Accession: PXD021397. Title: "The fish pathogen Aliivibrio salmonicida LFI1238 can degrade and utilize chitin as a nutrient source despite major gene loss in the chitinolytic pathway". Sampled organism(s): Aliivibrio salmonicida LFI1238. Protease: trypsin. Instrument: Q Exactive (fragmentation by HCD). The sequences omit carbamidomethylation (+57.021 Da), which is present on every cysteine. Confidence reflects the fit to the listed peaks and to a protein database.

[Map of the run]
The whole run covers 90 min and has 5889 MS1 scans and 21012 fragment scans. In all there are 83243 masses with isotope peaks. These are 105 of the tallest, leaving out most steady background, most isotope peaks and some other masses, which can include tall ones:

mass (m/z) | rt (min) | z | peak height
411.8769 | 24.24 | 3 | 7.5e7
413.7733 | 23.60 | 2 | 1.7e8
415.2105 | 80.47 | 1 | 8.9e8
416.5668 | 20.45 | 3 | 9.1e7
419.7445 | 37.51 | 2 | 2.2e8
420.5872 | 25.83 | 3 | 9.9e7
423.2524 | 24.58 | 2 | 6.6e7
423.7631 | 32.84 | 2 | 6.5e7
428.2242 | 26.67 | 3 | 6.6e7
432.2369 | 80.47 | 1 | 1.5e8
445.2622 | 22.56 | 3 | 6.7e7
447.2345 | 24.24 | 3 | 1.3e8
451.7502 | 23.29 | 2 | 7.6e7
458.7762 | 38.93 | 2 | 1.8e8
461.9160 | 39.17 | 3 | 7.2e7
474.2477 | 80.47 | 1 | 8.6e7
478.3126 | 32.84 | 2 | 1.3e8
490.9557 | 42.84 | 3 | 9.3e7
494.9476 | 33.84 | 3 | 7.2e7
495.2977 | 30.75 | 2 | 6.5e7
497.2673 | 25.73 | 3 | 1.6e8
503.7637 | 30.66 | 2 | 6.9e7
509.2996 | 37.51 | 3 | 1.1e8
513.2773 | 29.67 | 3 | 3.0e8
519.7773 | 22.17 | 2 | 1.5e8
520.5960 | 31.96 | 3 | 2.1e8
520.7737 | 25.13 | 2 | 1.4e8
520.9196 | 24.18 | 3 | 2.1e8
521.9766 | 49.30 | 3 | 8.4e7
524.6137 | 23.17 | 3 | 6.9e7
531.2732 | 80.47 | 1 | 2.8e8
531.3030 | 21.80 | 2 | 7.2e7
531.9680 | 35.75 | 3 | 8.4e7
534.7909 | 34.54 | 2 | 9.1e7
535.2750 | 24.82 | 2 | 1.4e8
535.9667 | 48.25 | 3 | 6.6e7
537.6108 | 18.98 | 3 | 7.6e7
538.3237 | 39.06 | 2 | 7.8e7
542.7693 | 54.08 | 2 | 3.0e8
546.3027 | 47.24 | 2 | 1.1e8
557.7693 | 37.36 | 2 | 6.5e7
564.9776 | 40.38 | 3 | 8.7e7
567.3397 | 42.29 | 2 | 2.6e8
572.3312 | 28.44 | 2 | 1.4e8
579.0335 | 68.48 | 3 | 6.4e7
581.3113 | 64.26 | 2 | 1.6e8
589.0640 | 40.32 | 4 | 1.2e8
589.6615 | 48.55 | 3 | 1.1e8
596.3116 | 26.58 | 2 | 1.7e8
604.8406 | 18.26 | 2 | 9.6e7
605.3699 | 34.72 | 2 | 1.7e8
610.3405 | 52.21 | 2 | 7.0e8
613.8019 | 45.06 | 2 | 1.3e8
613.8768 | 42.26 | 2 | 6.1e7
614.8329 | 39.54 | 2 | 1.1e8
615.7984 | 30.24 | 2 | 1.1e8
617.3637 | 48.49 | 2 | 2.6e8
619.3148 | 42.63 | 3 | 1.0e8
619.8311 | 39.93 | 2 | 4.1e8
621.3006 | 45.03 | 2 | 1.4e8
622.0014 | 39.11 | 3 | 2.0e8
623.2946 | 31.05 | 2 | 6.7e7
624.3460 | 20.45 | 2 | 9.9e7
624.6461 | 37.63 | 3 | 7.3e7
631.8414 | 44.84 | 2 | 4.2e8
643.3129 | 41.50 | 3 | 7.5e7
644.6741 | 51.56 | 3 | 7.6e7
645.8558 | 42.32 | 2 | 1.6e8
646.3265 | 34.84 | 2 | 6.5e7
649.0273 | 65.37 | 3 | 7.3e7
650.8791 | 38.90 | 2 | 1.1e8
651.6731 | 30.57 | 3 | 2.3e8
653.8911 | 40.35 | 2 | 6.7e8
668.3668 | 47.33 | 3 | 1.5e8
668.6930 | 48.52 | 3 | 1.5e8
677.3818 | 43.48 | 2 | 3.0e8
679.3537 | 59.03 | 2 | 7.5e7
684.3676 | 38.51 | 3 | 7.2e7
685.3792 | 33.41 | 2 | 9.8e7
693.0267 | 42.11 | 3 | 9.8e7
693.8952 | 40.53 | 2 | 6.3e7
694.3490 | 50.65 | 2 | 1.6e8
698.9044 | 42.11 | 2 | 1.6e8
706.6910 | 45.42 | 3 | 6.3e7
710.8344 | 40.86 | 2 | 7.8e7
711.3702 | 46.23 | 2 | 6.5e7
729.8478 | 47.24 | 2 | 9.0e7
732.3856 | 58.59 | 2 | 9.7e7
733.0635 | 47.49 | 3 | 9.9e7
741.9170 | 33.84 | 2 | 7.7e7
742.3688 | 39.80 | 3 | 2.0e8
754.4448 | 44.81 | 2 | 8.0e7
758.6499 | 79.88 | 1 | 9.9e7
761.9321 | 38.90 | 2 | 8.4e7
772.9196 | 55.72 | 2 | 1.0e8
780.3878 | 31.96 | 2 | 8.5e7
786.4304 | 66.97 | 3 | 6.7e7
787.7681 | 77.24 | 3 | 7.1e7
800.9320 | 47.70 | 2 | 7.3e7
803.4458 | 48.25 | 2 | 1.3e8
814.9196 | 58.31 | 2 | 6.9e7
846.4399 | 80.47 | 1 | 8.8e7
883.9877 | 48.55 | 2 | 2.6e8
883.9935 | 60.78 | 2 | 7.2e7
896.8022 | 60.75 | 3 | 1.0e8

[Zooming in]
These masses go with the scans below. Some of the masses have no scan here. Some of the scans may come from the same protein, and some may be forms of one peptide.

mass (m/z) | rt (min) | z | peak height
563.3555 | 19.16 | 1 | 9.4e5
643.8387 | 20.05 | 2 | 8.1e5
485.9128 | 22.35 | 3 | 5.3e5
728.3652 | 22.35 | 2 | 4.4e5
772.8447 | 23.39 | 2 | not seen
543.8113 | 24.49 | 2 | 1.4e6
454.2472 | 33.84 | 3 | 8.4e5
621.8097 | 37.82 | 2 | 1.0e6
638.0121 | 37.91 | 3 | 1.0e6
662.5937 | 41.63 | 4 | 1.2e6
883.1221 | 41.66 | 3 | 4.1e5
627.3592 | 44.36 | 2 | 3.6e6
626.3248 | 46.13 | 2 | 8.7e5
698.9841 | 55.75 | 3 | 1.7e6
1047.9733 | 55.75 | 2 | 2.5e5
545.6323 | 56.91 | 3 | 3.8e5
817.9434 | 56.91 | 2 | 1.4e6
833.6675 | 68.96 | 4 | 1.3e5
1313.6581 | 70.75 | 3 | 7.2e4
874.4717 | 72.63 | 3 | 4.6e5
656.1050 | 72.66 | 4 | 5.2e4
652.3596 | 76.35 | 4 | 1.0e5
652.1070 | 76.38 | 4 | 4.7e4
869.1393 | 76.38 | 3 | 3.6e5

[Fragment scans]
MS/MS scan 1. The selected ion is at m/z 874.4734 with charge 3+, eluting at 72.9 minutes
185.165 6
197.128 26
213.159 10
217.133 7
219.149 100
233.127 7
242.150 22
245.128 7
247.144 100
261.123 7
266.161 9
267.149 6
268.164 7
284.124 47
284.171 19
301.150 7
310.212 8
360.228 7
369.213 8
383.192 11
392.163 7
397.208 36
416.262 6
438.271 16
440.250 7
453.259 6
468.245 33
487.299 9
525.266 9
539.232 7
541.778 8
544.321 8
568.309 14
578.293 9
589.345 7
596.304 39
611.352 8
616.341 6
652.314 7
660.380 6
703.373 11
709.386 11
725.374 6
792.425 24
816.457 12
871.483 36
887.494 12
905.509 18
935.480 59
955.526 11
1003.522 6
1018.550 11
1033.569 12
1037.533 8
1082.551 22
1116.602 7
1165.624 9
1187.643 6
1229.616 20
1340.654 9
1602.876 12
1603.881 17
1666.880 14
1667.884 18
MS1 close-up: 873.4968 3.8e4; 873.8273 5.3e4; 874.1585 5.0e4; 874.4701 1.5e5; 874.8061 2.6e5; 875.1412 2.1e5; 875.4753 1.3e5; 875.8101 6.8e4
Peak assignments: 284.171 y2+, 544.321 y4+, 935.480 y7+, 468.245 y7++, 1082.551 y8+, 541.778 y8++, 1229.616 y9+, 1666.880 y13+, 792.425 y21+++, 247.144 b2+, 360.228 b3+, 955.526 b10+, 266.161 y2-H2O+, 871.483 y7-CH4SO+, 1018.550 y8-CH4SO+, 1165.624 y9-CH4SO+, 1340.654 y10-NH3+, 1602.876 y13-CH4SO+, 219.149 a2+, 242.150 int LAG, 268.164 int LPG, 284.124 int PGE, 310.212 int VLP, 392.163 int PFM(+15.99), 397.208 int LPGE, 438.271 int PVLQ, 525.266 int PGELAG, 539.232 int FPFM(+15.99), 652.314 int PFM(+15.99)FL, 1603.881 y13-CH4SO+ isotope, 1667.884 y13+ isotope
Likeliest peptide: FVLPGELAGAPVLQFFPFM(+15.99)FLHK (0.90)
Source protein: ATPase (VSAL_II0484, B6ERA7)

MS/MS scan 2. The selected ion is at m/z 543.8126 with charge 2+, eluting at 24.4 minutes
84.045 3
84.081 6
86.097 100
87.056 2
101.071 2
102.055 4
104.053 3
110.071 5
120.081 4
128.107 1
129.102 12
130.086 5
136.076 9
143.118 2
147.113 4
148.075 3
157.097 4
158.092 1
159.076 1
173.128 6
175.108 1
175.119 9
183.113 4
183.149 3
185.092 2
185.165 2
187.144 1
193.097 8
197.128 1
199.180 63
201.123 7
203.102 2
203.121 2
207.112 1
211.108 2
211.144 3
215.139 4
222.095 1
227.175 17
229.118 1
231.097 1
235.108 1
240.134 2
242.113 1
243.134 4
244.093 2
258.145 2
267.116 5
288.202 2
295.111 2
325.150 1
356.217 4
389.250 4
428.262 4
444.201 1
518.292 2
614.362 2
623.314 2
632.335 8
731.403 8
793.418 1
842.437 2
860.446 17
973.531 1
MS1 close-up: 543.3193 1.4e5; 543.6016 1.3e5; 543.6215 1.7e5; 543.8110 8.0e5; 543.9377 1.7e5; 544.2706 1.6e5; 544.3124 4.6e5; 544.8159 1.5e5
Peak assignments: 175.119 y1+, 288.202 y2+, 389.250 y3+, 518.292 y4+, 632.335 y5+, 731.403 y6+, 860.446 y7+, 973.531 y8+, 227.175 b2+, 356.217 b3+, 158.092 y1-NH3+, 842.437 y7-H2O+, 199.180 a2+, 187.144 int TI-CO, 197.128 int TI-H2O, 201.123 int EV-CO, 203.102 int ET-CO, 211.108 int EV-H2O, 215.139 int TI, 229.118 int EV, 231.097 int ET, 243.134 int IE, 244.093 int NE, 84.045 Imm-E-H2O, 86.097 Imm-L/I, 87.056 Imm-N, 102.055 Imm-E
Likeliest peptide: LIEVNETIR (0.99)
Source protein: Ketol-acid reductoisomerase (NADP(+)) (ilvC, B6EP33)

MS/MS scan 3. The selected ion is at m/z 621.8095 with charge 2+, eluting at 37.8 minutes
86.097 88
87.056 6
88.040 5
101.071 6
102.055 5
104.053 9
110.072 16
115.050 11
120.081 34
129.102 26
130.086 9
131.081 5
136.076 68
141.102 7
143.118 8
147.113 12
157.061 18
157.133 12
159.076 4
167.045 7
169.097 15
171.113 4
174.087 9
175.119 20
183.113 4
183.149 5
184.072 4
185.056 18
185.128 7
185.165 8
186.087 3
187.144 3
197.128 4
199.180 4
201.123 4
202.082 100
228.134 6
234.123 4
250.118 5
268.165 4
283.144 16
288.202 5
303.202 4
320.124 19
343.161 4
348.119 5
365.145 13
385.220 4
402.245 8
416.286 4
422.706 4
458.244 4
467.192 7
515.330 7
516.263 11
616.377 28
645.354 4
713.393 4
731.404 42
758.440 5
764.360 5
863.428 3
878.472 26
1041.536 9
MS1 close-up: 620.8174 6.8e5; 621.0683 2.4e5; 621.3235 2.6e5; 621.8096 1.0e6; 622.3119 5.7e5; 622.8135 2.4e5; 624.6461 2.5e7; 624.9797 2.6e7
Peak assignments: 175.119 y1+, 288.202 y2+, 402.245 y3+, 515.330 y4+, 616.377 y5+, 731.404 y6+, 878.472 y7+, 1041.536 y8+, 202.082 b2+, 365.145 b3+, 385.220 y3-NH3+, 713.393 y6-H2O+, 184.072 b2-H2O+, 185.056 b2-NH3+, 348.119 b3-NH3+, 174.087 a2+, 228.134 int LN, 86.097 Imm-L/I, 87.056 Imm-N, 88.040 Imm-D, 120.081 Imm-F, 136.076 Imm-Y
Likeliest peptide: SNYFDTLNLR (0.99)
Source protein: Ketol-acid reductoisomerase (NADP(+)) (ilvC, B6EP33)

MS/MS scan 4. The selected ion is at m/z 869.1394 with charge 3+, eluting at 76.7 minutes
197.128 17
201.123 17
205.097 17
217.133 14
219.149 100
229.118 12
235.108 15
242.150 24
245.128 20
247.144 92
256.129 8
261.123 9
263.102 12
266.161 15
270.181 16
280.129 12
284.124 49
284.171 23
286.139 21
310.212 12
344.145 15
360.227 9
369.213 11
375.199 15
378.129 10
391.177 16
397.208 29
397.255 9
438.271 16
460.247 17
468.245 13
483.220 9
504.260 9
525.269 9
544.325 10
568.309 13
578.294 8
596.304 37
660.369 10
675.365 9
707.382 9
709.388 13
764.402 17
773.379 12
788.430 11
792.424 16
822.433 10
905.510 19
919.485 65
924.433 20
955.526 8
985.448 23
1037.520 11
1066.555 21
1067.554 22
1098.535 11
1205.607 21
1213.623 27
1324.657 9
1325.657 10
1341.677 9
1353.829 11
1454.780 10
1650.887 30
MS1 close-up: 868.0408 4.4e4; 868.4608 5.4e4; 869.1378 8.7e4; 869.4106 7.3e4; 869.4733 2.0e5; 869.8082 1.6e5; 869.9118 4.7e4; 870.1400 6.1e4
Against scan 1, the neutral mass is about 16.00 Da lighter. The peaks in common include scan 1's b2+, b3+, b10+, y2+ and y4+. Shifted by that mass, divided by the ion's charge: scan 1's y7+ to 919.485, y7++ to 460.247, y8+ to 1066.555, y9+ to 1213.623, y13+ to 1650.887.
Peak assignments: 284.171 y2+, 397.255 y3+, 544.325 y4+, 675.365 y5+, 822.433 y6+, 919.485 y7+, 460.247 y7++, 1066.555 y8+, 1213.623 y9+, 1341.677 y10+, 1650.887 y13+, 247.144 b2+, 360.227 b3+, 955.526 b10+, 266.161 y2-H2O+, 525.269 y8-NH3++, 1324.657 y10-NH3+, 219.149 a2+, 242.150 int LAG, 284.124 int PGE, 310.212 int VLP, 397.208 int LPGE, 438.271 int PVLQ, 468.245 int PGELA, 773.379 int PFMFLH, 1067.554 y8+ isotope, 1325.657 y10-NH3+ isotope
Likeliest peptide: FVLPGELAGAPVLQFFPFMFLHK (0.99)
Source protein: ATPase (VSAL_II0484, B6ERA7)

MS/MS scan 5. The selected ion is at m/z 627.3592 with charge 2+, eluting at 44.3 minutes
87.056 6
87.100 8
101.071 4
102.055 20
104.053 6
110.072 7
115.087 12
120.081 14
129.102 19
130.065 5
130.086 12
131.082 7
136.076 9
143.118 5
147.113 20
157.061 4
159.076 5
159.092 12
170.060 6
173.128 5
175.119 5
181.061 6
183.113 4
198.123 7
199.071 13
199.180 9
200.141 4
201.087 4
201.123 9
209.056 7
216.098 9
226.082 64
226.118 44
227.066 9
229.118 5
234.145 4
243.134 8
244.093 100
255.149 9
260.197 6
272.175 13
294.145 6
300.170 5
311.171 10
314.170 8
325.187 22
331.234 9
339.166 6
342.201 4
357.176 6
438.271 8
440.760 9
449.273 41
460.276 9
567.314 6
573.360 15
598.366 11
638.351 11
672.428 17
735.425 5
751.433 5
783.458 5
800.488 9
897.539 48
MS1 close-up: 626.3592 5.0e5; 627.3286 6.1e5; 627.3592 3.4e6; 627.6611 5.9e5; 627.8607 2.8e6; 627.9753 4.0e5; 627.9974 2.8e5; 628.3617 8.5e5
Peak assignments: 147.113 y1+, 260.197 y2+, 331.234 y3+, 460.276 y4+, 573.360 y5+, 672.428 y6+, 800.488 y7+, 897.539 y8+, 449.273 y8++, 244.093 b2+, 357.176 b3+, 129.102 y1-H2O+, 130.086 y1-NH3+, 783.458 y7-NH3+, 440.760 y8-NH3++, 226.082 b2-H2O+, 227.066 b2-NH3+, 339.166 b3-H2O+, 102.055 a1+, 216.098 a2+, 198.123 int PQ-CO, 201.087 int EA, 226.118 int PQ, 243.134 int LE, 314.170 int LEA, 325.187 int NLP, 342.201 int VLE, 438.271 int LPQV, 567.314 int PQVLE, 638.351 int PQVLEA, 87.056 Imm-N, 101.071 Imm-Q
Likeliest peptide: ENLPQVLEALK (0.99)
Source protein: Uncharacterized protein (VSAL_I1356, B6EKF7)

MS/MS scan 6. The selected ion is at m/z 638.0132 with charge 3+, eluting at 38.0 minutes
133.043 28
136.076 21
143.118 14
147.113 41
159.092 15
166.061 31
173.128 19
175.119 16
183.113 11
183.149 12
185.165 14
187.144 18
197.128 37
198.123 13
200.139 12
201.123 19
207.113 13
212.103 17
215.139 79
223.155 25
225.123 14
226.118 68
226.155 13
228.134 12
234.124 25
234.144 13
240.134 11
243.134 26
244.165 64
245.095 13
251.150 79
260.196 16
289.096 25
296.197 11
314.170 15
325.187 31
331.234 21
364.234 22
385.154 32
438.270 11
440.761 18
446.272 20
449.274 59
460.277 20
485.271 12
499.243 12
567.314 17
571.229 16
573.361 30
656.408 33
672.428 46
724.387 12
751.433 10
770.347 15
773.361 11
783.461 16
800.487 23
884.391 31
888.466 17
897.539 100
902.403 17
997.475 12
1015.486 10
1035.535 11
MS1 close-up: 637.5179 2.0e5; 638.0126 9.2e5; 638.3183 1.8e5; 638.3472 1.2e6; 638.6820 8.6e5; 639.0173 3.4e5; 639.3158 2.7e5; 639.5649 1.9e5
Relative to scan 5, the neutral mass is about 658.31 Da heavier. The peaks in common include that scan's y2+, y3+, y4+, y5+, y6+, y7+, y8+ and y8++. Moved by the same mass: scan 5's b2+ to 902.403 (b7+ here), b3+ to 1015.486 (b8+ here).
Peak assignments: 147.113 y1+, 260.196 y2+, 331.234 y3+, 460.277 y4+, 573.361 y5+, 672.428 y6+, 800.487 y7+, 897.539 y8+, 449.274 y8++, 243.134 b2+, 902.403 b7+, 1015.486 b8+, 783.461 y7-NH3+, 440.761 y8-NH3++, 225.123 b2-H2O+, 385.154 b3-H2O+, 770.347 b6-H2O+, 884.391 b7-H2O+, 997.475 b8-H2O+, 499.243 b8-H2O++, 215.139 a2+, 198.123 int PQ-CO, 200.139 int NL-CO, 226.118 int PQ, 228.134 int NL, 289.096 int CQ, 314.170 int LEA, 325.187 int NLP, 438.270 int LPQV, 485.271 int KENL, 567.314 int PQVLE, 133.043 Imm-C(cam)
Likeliest peptide: ELCQKENLPQVLEALK (0.99)
Source protein: Uncharacterized protein (VSAL_I1356, B6EKF7)

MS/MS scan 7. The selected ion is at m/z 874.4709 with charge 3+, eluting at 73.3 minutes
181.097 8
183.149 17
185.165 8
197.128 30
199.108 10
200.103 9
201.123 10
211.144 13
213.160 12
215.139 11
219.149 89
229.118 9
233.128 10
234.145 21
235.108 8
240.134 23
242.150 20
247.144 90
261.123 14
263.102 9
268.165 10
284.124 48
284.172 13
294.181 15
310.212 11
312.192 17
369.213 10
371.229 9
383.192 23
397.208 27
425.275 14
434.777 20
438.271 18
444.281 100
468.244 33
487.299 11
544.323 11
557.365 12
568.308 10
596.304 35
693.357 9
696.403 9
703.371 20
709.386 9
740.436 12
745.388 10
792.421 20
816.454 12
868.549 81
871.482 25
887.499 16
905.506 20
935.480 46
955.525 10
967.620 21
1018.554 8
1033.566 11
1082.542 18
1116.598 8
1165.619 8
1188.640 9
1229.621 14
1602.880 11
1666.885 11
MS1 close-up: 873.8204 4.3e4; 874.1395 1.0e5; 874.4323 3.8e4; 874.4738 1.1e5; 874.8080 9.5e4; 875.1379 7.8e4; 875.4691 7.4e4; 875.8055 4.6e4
Same precursor as scan 1 and at about the same time. The peaks in common include that scan's y2+, y4+, y7+, y7++, y8+, y9+, y13+ and y21+++.
Peak assignments: 284.172 y2+, 544.323 y4+, 935.480 y7+, 468.244 y7++, 1082.542 y8+, 1229.621 y9+, 1666.885 y13+, 792.421 y21+++, 247.144 b2+, 955.525 b10+, 871.482 y7-CH4SO+, 1018.554 y8-CH4SO+, 1165.619 y9-CH4SO+, 1602.880 y13-CH4SO+, 219.149 a2+, 200.103 int AGA, 242.150 int LAG, 268.165 int LPG, 284.124 int PGE, 310.212 int VLP, 397.208 int LPGE, 438.271 int PVLQ
Likeliest peptide: FVLPGELAGAPVLQFFPFM(+15.99)FLHK (0.90)
Source protein: ATPase (VSAL_II0484, B6ERA7)

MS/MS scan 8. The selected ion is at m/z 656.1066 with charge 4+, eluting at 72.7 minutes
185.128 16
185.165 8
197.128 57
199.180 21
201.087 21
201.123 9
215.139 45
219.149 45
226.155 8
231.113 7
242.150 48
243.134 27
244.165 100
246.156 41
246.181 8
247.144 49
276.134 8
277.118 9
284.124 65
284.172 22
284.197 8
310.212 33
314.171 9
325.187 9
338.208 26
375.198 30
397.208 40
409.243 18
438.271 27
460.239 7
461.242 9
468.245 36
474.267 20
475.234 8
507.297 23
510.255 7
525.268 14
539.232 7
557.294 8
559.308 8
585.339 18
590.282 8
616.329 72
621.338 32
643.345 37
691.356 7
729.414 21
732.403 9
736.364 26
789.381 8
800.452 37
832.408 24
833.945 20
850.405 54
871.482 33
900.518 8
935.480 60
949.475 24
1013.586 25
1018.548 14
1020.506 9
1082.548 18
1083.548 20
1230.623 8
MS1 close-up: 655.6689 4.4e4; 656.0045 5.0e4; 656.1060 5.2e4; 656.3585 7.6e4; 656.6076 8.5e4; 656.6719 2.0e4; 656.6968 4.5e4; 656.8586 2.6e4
Same neutral mass as scan 1, at another charge and at about the same time. Shared peaks include scan 1's b2+, y2+, y7+, y7++ and y8+.
Peak assignments: 284.172 y2+, 691.356 y5+, 935.480 y7+, 468.245 y7++, 1082.548 y8+, 833.945 y13++, 247.144 b2+, 643.345 b6+, 871.482 y7-CH4SO+, 1018.548 y8-CH4SO+, 219.149 a2+, 1083.548 y8+ isotope
Likeliest peptide: FVLPGELAGAPVLQFFPFM(+15.99)FLHK (0.90)
Source protein: ATPase (VSAL_II0484, B6ERA7)
Likely also present: GLENLLADELVALGVTDPK, charge 3, m/z 656.36; its peaks: 244.165 y2+, 460.239 y4+, 559.308 y5+, 616.329 y6+, 729.414 y7+, 800.452 y8+

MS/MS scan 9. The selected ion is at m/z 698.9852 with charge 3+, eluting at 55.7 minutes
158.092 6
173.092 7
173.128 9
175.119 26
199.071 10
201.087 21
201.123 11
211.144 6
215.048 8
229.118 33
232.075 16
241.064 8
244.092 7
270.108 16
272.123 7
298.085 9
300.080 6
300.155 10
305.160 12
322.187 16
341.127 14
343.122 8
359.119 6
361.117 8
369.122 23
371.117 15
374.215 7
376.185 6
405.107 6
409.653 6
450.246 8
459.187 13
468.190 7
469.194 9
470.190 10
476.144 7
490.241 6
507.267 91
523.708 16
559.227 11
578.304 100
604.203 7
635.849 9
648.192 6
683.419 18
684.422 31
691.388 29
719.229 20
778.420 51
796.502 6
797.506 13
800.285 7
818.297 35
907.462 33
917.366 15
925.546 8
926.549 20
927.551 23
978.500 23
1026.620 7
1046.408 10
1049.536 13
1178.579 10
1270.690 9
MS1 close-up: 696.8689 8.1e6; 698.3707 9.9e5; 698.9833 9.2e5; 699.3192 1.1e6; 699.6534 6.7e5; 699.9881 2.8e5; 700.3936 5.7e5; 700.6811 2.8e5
Peak assignments: 175.119 y1+, 322.187 y2+, 450.246 y3+, 507.267 y4+, 578.304 y5+, 691.388 y6+, 778.420 y7+, 907.462 y8+, 978.500 y9+, 1049.536 y10+, 1178.579 y11+, 232.075 b2+, 361.117 b3+, 476.144 b4+, 604.203 b5+, 719.229 b6+, 818.297 b7+, 917.366 b8+, 1046.408 b9+, 158.092 y1-NH3+, 305.160 y2-NH3+, 490.241 y4-NH3+, 800.285 b7-H2O+, 173.092 int EA-CO, 173.128 int SL-CO, 201.087 int EA, 201.123 int SL, 229.118 int VE, 244.092 int DQ, 272.123 int EAA, 300.155 int VEA, 359.119 int DQD, 405.107 int CED
Likeliest peptide: ACEDQDVVEAAESLAGQFR (0.99)
Source protein: Uncharacterized protein (VSAL_I1356, B6EKF7)

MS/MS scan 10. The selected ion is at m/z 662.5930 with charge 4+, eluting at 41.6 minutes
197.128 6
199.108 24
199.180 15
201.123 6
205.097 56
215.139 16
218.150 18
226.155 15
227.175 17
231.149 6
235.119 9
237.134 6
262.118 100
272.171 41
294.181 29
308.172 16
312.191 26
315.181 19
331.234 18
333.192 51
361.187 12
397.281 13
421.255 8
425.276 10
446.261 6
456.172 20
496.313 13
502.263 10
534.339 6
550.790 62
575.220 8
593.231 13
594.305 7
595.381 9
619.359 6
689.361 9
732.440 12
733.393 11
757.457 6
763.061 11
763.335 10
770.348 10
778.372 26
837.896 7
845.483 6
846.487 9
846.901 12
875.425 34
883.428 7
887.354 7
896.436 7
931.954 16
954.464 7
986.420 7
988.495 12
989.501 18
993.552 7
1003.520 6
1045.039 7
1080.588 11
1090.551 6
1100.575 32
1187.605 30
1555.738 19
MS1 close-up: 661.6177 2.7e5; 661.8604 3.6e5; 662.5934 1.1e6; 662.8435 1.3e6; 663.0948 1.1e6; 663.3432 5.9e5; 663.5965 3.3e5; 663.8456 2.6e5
Peak assignments: 218.150 y2+, 331.234 y3+, 446.261 y4+, 689.361 y6+, 875.425 y8+, 1003.520 y9+, 502.263 y9++, 1100.575 y10+, 550.790 y10++, 1555.738 y14+, 778.372 y14++, 846.901 y15++, 896.436 y16++, 931.954 y17++, 988.495 y18++, 1045.039 y19++, 763.061 y21+++, 205.097 b2+, 262.118 b3+, 361.187 b4+, 201.123 y2-NH3+, 837.896 y15-H2O++, 333.192 a4+, 197.128 int VP, 199.108 int PT, 199.180 int LI-CO, 215.139 int TL, 226.155 int PK, 227.175 int LI, 235.119 int HP, 237.134 int VH, 294.181 int PTL-H2O, 308.172 int AVH, 312.191 int PTL, 397.281 int LIAV, 421.255 int IAVH, 425.276 int PTLI, 456.172 int PEND, 496.313 int PTLIA, 595.381 int PTLIAV
Likeliest peptide: GFGVPTLIAVHPENDPKGEGWDIAK (0.99)
Source protein: Ketol-acid reductoisomerase (NADP(+)) (ilvC, B6EP33)

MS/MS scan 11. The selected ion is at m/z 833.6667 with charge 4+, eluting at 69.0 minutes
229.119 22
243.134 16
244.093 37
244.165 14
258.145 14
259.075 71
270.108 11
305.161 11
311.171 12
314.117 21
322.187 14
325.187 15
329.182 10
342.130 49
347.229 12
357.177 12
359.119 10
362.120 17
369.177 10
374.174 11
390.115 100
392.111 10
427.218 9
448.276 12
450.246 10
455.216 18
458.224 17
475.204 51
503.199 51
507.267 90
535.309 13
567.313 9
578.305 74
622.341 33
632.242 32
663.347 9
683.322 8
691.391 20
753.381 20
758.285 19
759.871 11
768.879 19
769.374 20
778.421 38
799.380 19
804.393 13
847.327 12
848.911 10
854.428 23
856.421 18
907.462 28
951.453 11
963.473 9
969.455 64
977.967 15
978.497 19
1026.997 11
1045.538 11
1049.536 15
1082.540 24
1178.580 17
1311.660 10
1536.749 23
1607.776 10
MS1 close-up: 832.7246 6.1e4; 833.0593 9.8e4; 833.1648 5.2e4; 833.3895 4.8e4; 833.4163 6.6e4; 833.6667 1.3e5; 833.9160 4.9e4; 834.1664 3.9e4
Peak assignments: 322.187 y2+, 450.246 y3+, 507.267 y4+, 578.305 y5+, 691.391 y6+, 778.421 y7+, 907.462 y8+, 978.497 y9+, 1049.536 y10+, 1178.580 y11+, 244.093 b2+, 357.177 b3+, 1026.997 b18++, 305.161 y2-NH3+, 663.347 b6-H2O+, 329.182 a3+, 325.187 int NLP, 359.119 int DQD, 567.313 int PQVLE
Likeliest peptide: ENLPQVLEALKACEDQDVVEAAESLAGQFR isolated at M+2 (0.90)
Source protein: Uncharacterized protein (VSAL_I1356, B6EKF7)

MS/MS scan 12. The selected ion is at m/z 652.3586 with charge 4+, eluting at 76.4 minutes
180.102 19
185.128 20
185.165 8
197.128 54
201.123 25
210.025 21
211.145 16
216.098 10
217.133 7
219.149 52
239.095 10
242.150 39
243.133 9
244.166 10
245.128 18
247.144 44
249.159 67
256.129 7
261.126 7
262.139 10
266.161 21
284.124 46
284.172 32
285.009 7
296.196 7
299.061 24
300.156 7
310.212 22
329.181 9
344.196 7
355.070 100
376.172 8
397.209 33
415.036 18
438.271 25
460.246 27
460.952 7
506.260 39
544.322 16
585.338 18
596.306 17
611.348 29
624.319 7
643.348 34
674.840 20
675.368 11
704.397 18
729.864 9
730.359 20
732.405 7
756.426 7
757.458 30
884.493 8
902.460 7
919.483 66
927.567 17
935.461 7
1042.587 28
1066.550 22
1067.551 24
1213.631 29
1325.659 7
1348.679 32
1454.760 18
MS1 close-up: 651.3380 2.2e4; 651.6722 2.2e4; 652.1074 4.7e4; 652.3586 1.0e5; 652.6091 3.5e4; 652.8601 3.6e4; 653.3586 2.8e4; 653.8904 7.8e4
Peak assignments: 284.172 y2+, 544.322 y4+, 675.368 y5+, 919.483 y7+, 460.246 y7++, 1066.550 y8+, 1213.631 y9+, 1454.760 y11+, 247.144 b2+, 643.348 b6+, 756.426 b7+, 884.493 b9+, 266.161 y2-H2O+, 902.460 y7-NH3+, 219.149 a2+, 242.150 int LAG, 284.124 int PGE, 300.156 int GEL, 310.212 int VLP, 376.172 int PFM, 397.209 int LPGE, 438.271 int PVLQ, 585.338 int PVLQF, 732.405 int PVLQFF, 1067.551 y8+ isotope
Likeliest peptide: FVLPGELAGAPVLQFFPFMFLHK isolated at M+1 (0.99)
Source protein: ATPase (VSAL_II0484, B6ERA7)

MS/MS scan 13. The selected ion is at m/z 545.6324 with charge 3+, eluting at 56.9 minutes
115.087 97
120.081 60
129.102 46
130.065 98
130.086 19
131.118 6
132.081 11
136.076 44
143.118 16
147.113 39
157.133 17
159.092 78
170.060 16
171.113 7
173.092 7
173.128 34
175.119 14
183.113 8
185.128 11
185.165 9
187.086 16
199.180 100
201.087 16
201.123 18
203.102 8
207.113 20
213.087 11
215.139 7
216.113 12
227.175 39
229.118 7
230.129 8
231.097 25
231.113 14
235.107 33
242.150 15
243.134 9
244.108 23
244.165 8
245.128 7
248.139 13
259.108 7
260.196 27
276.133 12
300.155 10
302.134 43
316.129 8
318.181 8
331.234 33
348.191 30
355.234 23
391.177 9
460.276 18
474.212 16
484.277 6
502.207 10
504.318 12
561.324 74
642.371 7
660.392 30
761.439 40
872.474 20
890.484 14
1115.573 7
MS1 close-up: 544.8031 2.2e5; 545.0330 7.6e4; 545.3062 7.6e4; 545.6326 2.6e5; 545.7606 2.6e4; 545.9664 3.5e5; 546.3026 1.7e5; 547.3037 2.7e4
Peak assignments: 147.113 y1+, 260.196 y2+, 331.234 y3+, 460.276 y4+, 561.324 y5+, 660.392 y6+, 761.439 y7+, 890.484 y8+, 227.175 b2+, 355.234 b3+, 129.102 y1-H2O+, 130.086 y1-NH3+, 872.474 y8-H2O+, 1115.573 y10-H2O+, 199.180 a2+, 157.133 int AL-CO, 173.092 int EA-CO, 173.128 int TV-CO, 183.113 int TV-H2O, 185.128 int AL, 201.087 int EA, 201.123 int TV, 203.102 int ET-CO, 213.087 int ET-H2O, 216.113 int GW-CO, 231.097 int ET, 242.150 int LQ, 244.108 int GW, 248.139 int QF-CO, 276.133 int QF, 302.134 int TEA, 316.129 int WE, 391.177 int FGW, 120.081 Imm-F, 159.092 Imm-W
Likeliest peptide: LLQFGWETVTEALK (0.99)
Source protein: Ketol-acid reductoisomerase (NADP(+)) (ilvC, B6EP33)

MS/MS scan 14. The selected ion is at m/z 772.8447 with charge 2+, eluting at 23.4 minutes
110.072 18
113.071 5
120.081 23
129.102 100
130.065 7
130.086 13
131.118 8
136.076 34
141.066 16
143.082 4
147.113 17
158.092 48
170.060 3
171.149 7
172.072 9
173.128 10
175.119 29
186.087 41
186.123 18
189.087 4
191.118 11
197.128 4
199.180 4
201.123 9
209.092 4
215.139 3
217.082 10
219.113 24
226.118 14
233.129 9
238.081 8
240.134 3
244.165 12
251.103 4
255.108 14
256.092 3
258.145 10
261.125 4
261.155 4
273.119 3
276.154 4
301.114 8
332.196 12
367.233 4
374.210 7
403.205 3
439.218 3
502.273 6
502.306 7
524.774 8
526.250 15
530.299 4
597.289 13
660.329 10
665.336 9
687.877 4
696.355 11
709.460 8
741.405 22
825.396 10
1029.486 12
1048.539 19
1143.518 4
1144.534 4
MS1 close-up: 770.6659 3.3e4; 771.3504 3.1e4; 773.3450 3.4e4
Peak assignments: 147.113 y1+, 276.154 y2+, 439.218 y3+, 526.250 y4+, 597.289 y5+, 696.355 y6+, 825.396 y7+, 1029.486 y9+, 186.087 b2+, 273.119 b3+, 129.102 y1-H2O+, 130.086 y1-NH3+, 258.145 y2-H2O+, 255.108 b3-H2O+, 256.092 b3-NH3+, 158.092 a2+, 301.114 int ENG, 120.081 Imm-F, 136.076 Imm-Y
Likeliest peptide: NASENGFEVASYEK (0.99)
Source protein: Ketol-acid reductoisomerase (NADP(+)) (ilvC, B6EP33)

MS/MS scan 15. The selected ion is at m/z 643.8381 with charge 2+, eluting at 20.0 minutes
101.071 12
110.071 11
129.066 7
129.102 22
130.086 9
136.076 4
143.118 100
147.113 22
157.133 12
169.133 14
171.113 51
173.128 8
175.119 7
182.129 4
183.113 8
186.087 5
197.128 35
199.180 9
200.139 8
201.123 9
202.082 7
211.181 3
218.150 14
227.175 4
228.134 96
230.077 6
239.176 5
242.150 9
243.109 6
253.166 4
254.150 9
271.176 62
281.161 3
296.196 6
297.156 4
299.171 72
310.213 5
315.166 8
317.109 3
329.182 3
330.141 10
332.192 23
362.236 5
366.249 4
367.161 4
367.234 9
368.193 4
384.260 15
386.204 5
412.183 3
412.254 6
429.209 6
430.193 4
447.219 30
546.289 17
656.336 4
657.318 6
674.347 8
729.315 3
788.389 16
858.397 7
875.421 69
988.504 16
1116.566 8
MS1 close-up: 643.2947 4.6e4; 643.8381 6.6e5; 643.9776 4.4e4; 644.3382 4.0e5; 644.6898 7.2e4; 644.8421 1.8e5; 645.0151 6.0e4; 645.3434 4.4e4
Peak assignments: 147.113 y1+, 218.150 y2+, 332.192 y3+, 447.219 y4+, 546.289 y5+, 674.347 y6+, 788.389 y7+, 875.421 y8+, 988.504 y9+, 1116.566 y11+, 171.113 b2+, 228.134 b3+, 299.171 b4+, 412.254 b5+, 129.102 y1-H2O+, 130.086 y1-NH3+, 201.123 y2-NH3+, 315.166 y3-NH3+, 429.209 y4-H2O+, 430.193 y4-NH3+, 656.336 y6-H2O+, 657.318 y6-NH3+, 858.397 y8-NH3+, 281.161 b4-H2O+, 143.118 a2+, 200.139 a3+, 271.176 a4+, 384.260 a5+, 129.066 int GA, 186.087 int NA, 202.082 int SN, 230.077 int DN, 242.150 int LGA, 243.109 int NQ, 329.182 int GAIS, 330.141 int SNQ, 386.204 int AISN, 101.071 Imm-Q
Likeliest peptide: GLGAISNQVDNAK (0.99)
Source protein: Ketol-acid reductoisomerase (NADP(+)) (ilvC, B6EP33)

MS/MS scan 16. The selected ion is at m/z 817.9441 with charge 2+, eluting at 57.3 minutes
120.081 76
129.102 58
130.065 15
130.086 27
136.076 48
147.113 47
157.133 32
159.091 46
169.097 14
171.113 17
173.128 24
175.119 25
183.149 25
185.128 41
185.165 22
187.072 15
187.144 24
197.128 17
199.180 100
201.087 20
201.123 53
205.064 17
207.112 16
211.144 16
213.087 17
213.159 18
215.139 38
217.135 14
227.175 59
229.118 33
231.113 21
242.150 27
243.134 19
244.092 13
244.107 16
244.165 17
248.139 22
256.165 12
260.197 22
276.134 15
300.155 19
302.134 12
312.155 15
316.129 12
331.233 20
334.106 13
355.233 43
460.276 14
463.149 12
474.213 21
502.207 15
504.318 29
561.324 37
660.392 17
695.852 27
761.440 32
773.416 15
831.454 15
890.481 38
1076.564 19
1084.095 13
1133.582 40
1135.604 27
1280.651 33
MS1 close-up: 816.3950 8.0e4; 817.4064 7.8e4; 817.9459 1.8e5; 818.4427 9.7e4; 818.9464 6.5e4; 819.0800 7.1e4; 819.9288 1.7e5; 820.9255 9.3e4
The same neutral mass as scan 13, in a different charge state and at about the same time. Shared peaks include scan 13's y1+, y2+, y3+, y4+, y5+, y6+, y7+ and y8+.
Peak assignments: 147.113 y1+, 260.197 y2+, 331.233 y3+, 460.276 y4+, 561.324 y5+, 660.392 y6+, 761.440 y7+, 890.481 y8+, 1076.564 y9+, 1133.582 y10+, 1280.651 y11+, 227.175 b2+, 355.233 b3+, 129.102 y1-H2O+, 130.086 y1-NH3+, 695.852 y12-H2O++, 199.180 a2+, 157.133 int AL-CO, 173.128 int TV-CO, 185.128 int AL, 201.087 int EA, 201.123 int TV, 242.150 int LQ, 244.107 int GW, 248.139 int QF-CO, 276.134 int QF, 302.134 int TEA, 316.129 int WE, 120.081 Imm-F, 159.091 Imm-W
Likeliest peptide: LLQFGWETVTEALK (0.99)
Source protein: Ketol-acid reductoisomerase (NADP(+)) (ilvC, B6EP33)

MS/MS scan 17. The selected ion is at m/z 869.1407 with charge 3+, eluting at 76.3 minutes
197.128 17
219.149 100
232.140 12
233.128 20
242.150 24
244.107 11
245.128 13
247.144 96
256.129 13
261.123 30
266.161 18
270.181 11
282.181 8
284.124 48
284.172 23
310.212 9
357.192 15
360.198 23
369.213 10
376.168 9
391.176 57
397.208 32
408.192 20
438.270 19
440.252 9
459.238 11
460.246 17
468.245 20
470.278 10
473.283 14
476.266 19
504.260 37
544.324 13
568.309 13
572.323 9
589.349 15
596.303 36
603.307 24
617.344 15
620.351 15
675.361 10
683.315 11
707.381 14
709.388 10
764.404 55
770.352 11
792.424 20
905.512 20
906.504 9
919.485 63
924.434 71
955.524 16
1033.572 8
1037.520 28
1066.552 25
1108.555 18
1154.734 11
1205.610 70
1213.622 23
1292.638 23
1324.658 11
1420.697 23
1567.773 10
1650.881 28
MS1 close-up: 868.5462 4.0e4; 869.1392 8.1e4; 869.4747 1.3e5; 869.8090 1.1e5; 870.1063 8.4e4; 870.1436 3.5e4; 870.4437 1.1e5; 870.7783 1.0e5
Same precursor as scan 4 and at about the same time. The peaks in common include scan 4's y2+, y4+, y5+, y7+, y7++, y8+, y9+ and y13+.
Peak assignments: 284.172 y2+, 544.324 y4+, 675.361 y5+, 919.485 y7+, 460.246 y7++, 1066.552 y8+, 1213.622 y9+, 1650.881 y13+, 247.144 b2+, 955.524 b10+, 266.161 y2-H2O+, 1324.658 y10-NH3+, 219.149 a2+, 242.150 int LAG, 284.124 int PGE, 310.212 int VLP, 376.168 int PFM, 397.208 int LPGE, 438.270 int PVLQ, 468.245 int PGELA
Likeliest peptide: FVLPGELAGAPVLQFFPFMFLHK (0.90)
Source protein: ATPase (VSAL_II0484, B6ERA7)

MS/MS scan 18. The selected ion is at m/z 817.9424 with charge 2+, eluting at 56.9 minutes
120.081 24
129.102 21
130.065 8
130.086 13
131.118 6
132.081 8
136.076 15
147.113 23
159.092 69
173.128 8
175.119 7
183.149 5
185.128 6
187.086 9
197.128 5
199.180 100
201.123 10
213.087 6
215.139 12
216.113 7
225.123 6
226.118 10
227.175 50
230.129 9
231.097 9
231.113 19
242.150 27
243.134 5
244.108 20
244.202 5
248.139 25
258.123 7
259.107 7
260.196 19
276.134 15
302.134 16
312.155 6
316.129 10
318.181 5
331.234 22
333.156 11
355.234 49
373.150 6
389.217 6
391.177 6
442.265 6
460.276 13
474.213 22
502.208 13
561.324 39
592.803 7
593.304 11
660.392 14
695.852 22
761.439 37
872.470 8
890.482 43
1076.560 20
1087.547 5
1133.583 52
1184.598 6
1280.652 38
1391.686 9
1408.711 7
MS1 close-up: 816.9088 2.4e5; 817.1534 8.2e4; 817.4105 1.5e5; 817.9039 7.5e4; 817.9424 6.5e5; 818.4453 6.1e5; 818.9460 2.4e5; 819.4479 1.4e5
The same precursor as scan 16 and at about the same time. Recurring here: scan 16's y4+, y5+, y6+, y7+, y8+, y9+, y10+ and y11+.
Peak assignments: 147.113 y1+, 260.196 y2+, 331.234 y3+, 460.276 y4+, 561.324 y5+, 660.392 y6+, 761.439 y7+, 890.482 y8+, 1076.560 y9+, 1133.583 y10+, 1280.652 y11+, 1408.711 y12+, 227.175 b2+, 355.234 b3+, 129.102 y1-H2O+, 130.086 y1-NH3+, 442.265 y4-H2O+, 872.470 y8-H2O+, 1391.686 y12-NH3+, 695.852 y12-H2O++, 199.180 a2+, 173.128 int TV-CO, 185.128 int AL, 201.123 int TV, 213.087 int ET-H2O, 216.113 int GW-CO, 231.097 int ET, 242.150 int LQ, 244.108 int GW, 248.139 int QF-CO, 276.134 int QF, 302.134 int TEA, 316.129 int WE, 333.156 int QFG, 373.150 int GWE, 389.217 int LQF, 391.177 int FGW, 120.081 Imm-F, 159.092 Imm-W
Likeliest peptide: LLQFGWETVTEALK (0.99)
Source protein: Ketol-acid reductoisomerase (NADP(+)) (ilvC, B6EP33)

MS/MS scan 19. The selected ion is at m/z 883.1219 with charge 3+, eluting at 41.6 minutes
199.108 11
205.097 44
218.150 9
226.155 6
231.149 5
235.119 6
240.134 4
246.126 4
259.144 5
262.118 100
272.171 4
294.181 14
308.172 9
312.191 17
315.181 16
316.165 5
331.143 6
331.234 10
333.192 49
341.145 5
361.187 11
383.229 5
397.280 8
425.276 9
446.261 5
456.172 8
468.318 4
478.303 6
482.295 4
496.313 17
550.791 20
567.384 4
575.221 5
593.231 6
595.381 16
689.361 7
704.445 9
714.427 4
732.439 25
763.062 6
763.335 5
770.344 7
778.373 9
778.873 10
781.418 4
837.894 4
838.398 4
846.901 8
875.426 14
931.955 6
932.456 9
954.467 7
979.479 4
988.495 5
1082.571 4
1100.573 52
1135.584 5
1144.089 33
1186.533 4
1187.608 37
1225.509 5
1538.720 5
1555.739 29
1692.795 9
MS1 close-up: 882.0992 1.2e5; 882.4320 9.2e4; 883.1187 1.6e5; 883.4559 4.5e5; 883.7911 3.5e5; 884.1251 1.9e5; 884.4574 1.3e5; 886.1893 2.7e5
Same neutral mass as scan 10, at another charge and at about the same time. Shared peaks include that scan's y8+, y10+, y10++, y14+, y14++, y15++, y17++ and y18++.
Peak assignments: 218.150 y2+, 331.234 y3+, 446.261 y4+, 689.361 y6+, 875.426 y8+, 1100.573 y10+, 550.791 y10++, 1555.739 y14+, 778.373 y14++, 1692.795 y15+, 846.901 y15++, 931.955 y17++, 988.495 y18++, 1144.089 y21++, 205.097 b2+, 262.118 b3+, 361.187 b4+, 1082.571 y10-H2O+, 1538.720 y14-NH3+, 837.894 y15-H2O++, 1135.584 y21-NH3++, 333.192 a4+, 199.108 int PT, 226.155 int PK, 235.119 int HP, 294.181 int PTL-H2O, 308.172 int AVH, 312.191 int PTL, 341.145 int PEN, 397.280 int LIAV, 425.276 int PTLI, 456.172 int PEND, 496.313 int PTLIA, 595.381 int PTLIAV, 778.873 y14++ isotope, 838.398 y15-H2O++ isotope, 932.456 y17++ isotope
Likeliest peptide: GFGVPTLIAVHPENDPKGEGWDIAK (0.99)
Source protein: Ketol-acid reductoisomerase (NADP(+)) (ilvC, B6EP33)

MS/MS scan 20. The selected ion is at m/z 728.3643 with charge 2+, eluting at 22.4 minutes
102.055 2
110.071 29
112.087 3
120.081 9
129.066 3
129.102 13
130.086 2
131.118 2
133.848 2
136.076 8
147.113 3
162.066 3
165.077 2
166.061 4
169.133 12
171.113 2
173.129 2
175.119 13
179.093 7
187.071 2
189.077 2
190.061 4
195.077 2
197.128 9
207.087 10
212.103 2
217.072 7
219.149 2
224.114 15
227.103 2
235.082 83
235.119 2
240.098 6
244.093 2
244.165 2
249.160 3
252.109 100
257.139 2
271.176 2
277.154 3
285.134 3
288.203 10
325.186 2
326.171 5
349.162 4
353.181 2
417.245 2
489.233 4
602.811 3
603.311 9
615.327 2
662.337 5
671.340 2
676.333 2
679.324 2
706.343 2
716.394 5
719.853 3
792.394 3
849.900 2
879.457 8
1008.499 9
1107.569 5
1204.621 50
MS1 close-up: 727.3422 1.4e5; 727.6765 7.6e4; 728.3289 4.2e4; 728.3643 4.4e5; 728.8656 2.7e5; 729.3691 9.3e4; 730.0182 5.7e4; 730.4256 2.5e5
Peak assignments: 175.119 y1+, 288.203 y2+, 417.245 y3+, 603.311 y5+, 716.394 y6+, 879.457 y7+, 1008.499 y8+, 1107.569 y9+, 1204.621 y10+, 602.811 y10++, 671.340 y11++, 252.109 b2+, 349.162 b3+, 271.176 y2-NH3+, 662.337 y11-H2O++, 235.082 b2-NH3+, 224.114 a2+, 719.853 parent-NH3++, 169.133 int PV-CO, 171.113 int IG, 187.071 int GE, 197.128 int PV, 235.119 int HP, 249.160 int YI-CO, 277.154 int YI, 326.171 int PVE, 489.233 int PVEY, 102.055 Imm-E, 110.071 Imm-H, 112.087 Imm-R-NH3, 136.076 Imm-Y
Likeliest peptide: NHPVEYIGEELR (0.99)
Source protein: Ketol-acid reductoisomerase (NADP(+)) (ilvC, B6EP33)

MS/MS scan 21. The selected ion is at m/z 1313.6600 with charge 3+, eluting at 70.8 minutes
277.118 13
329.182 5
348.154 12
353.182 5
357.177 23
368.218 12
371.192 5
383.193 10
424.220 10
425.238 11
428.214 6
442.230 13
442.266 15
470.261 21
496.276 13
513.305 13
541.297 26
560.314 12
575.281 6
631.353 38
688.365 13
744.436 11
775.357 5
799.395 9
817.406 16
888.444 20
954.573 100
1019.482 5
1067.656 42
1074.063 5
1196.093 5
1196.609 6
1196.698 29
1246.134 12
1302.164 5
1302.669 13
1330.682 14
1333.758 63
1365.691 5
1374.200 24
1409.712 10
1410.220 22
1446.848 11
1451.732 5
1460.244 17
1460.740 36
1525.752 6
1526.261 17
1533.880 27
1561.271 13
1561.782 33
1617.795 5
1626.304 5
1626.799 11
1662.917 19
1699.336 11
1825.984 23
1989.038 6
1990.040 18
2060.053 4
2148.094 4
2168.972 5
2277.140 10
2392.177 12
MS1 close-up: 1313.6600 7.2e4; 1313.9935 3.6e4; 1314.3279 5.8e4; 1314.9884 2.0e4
Peak assignments: 560.314 y5+, 631.353 y6+, 744.436 y7+, 954.573 y9+, 1067.656 y10+, 1196.698 y11+, 1333.758 y12+, 1446.848 y13+, 1533.880 y14+, 1662.917 y15+, 1825.984 y16+, 1989.038 y17+, 1074.063 y19++, 1196.093 y21++, 1302.164 y23++, 1330.682 y24++, 1374.200 y25++, 1409.712 y26++, 1460.244 y27++, 1525.752 y28++, 1561.271 y29++, 1699.336 y31++, 357.177 b4+, 470.261 b5+, 541.297 b6+, 688.365 b7+, 817.406 b8+, 888.444 b9+, 1019.482 b10+, 1365.691 y25-NH3++, 1451.732 y27-NH3++, 799.395 b8-H2O+, 329.182 a4+, 442.266 a5+, 513.305 a6+, 277.118 int FE, 348.154 int AFE, 1302.669 y23++ isotope, 1410.220 y26++ isotope, 1460.740 y27++ isotope, 1526.261 y28++ isotope, 1561.782 y29++ isotope, 1990.040 y17+ isotope
Likeliest peptide: AGVELAFEAMTASGIVDESAYYESLHELPLIANTVAR isolated at M+1 (0.99)
Source protein: Ketol-acid reductoisomerase (NADP(+)) (ilvC, B6EP33)

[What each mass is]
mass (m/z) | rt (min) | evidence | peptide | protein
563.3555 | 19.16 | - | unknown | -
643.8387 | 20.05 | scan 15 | GLGAISNQVDNAK | ilvC
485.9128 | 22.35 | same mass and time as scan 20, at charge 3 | NHPVEYIGEELR | ilvC
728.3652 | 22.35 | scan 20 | NHPVEYIGEELR | ilvC
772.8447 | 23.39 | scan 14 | NASENGFEVASYEK | ilvC
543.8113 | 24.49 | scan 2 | LIEVNETIR | ilvC
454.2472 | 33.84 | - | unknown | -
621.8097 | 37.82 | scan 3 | SNYFDTLNLR | ilvC
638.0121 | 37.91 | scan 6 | ELCQKENLPQVLEALK | Uncharacterized protein (B6EKF7)
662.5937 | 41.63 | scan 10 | GFGVPTLIAVHPENDPKGEGWDIAK | ilvC
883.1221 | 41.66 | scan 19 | GFGVPTLIAVHPENDPKGEGWDIAK | ilvC
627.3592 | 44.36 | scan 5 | ENLPQVLEALK | Uncharacterized protein (B6EKF7)
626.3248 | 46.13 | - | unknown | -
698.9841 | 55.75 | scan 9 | ACEDQDVVEAAESLAGQFR | Uncharacterized protein (B6EKF7)
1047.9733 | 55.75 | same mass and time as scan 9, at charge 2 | ACEDQDVVEAAESLAGQFR | Uncharacterized protein (B6EKF7)
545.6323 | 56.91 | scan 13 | LLQFGWETVTEALK | ilvC
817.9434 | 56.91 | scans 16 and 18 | LLQFGWETVTEALK | ilvC
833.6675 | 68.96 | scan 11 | ENLPQVLEALKACEDQDVVEAAESLAGQFR isolated at M+2 | Uncharacterized protein (B6EKF7)
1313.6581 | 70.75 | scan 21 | AGVELAFEAMTASGIVDESAYYESLHELPLIANTVAR isolated at M+1 | ilvC
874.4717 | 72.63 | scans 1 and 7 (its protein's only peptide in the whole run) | FVLPGELAGAPVLQFFPFM(+15.99)FLHK | ATPase (B6ERA7) (rests on one peptide)
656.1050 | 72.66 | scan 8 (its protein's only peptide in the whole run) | FVLPGELAGAPVLQFFPFM(+15.99)FLHK | ATPase (B6ERA7) (rests on one peptide)
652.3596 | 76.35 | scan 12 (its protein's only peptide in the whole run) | FVLPGELAGAPVLQFFPFMFLHK isolated at M+1 | ATPase (B6ERA7) (rests on one peptide)
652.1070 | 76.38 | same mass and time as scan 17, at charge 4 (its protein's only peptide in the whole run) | FVLPGELAGAPVLQFFPFMFLHK | ATPase (B6ERA7) (rests on one peptide)
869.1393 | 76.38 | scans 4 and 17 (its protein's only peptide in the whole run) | FVLPGELAGAPVLQFFPFMFLHK | ATPase (B6ERA7) (rests on one peptide)

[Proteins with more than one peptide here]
- Scans 2, 3, 10, 13, 14, 15, 16, 18, 19, 20 and 21: 8 peptides of Ketol-acid reductoisomerase (NADP(+)) (ilvC, B6EP33). These scans cover residues 2-11, 81-94, 168-192, 253-266, 367-403 and 448-481 of its 494 residues.
- Scans 5, 6, 9 and 11: 4 peptides of Uncharacterized protein (VSAL_I1356, B6EKF7). These scans cover residues 12-46 of its 116 residues.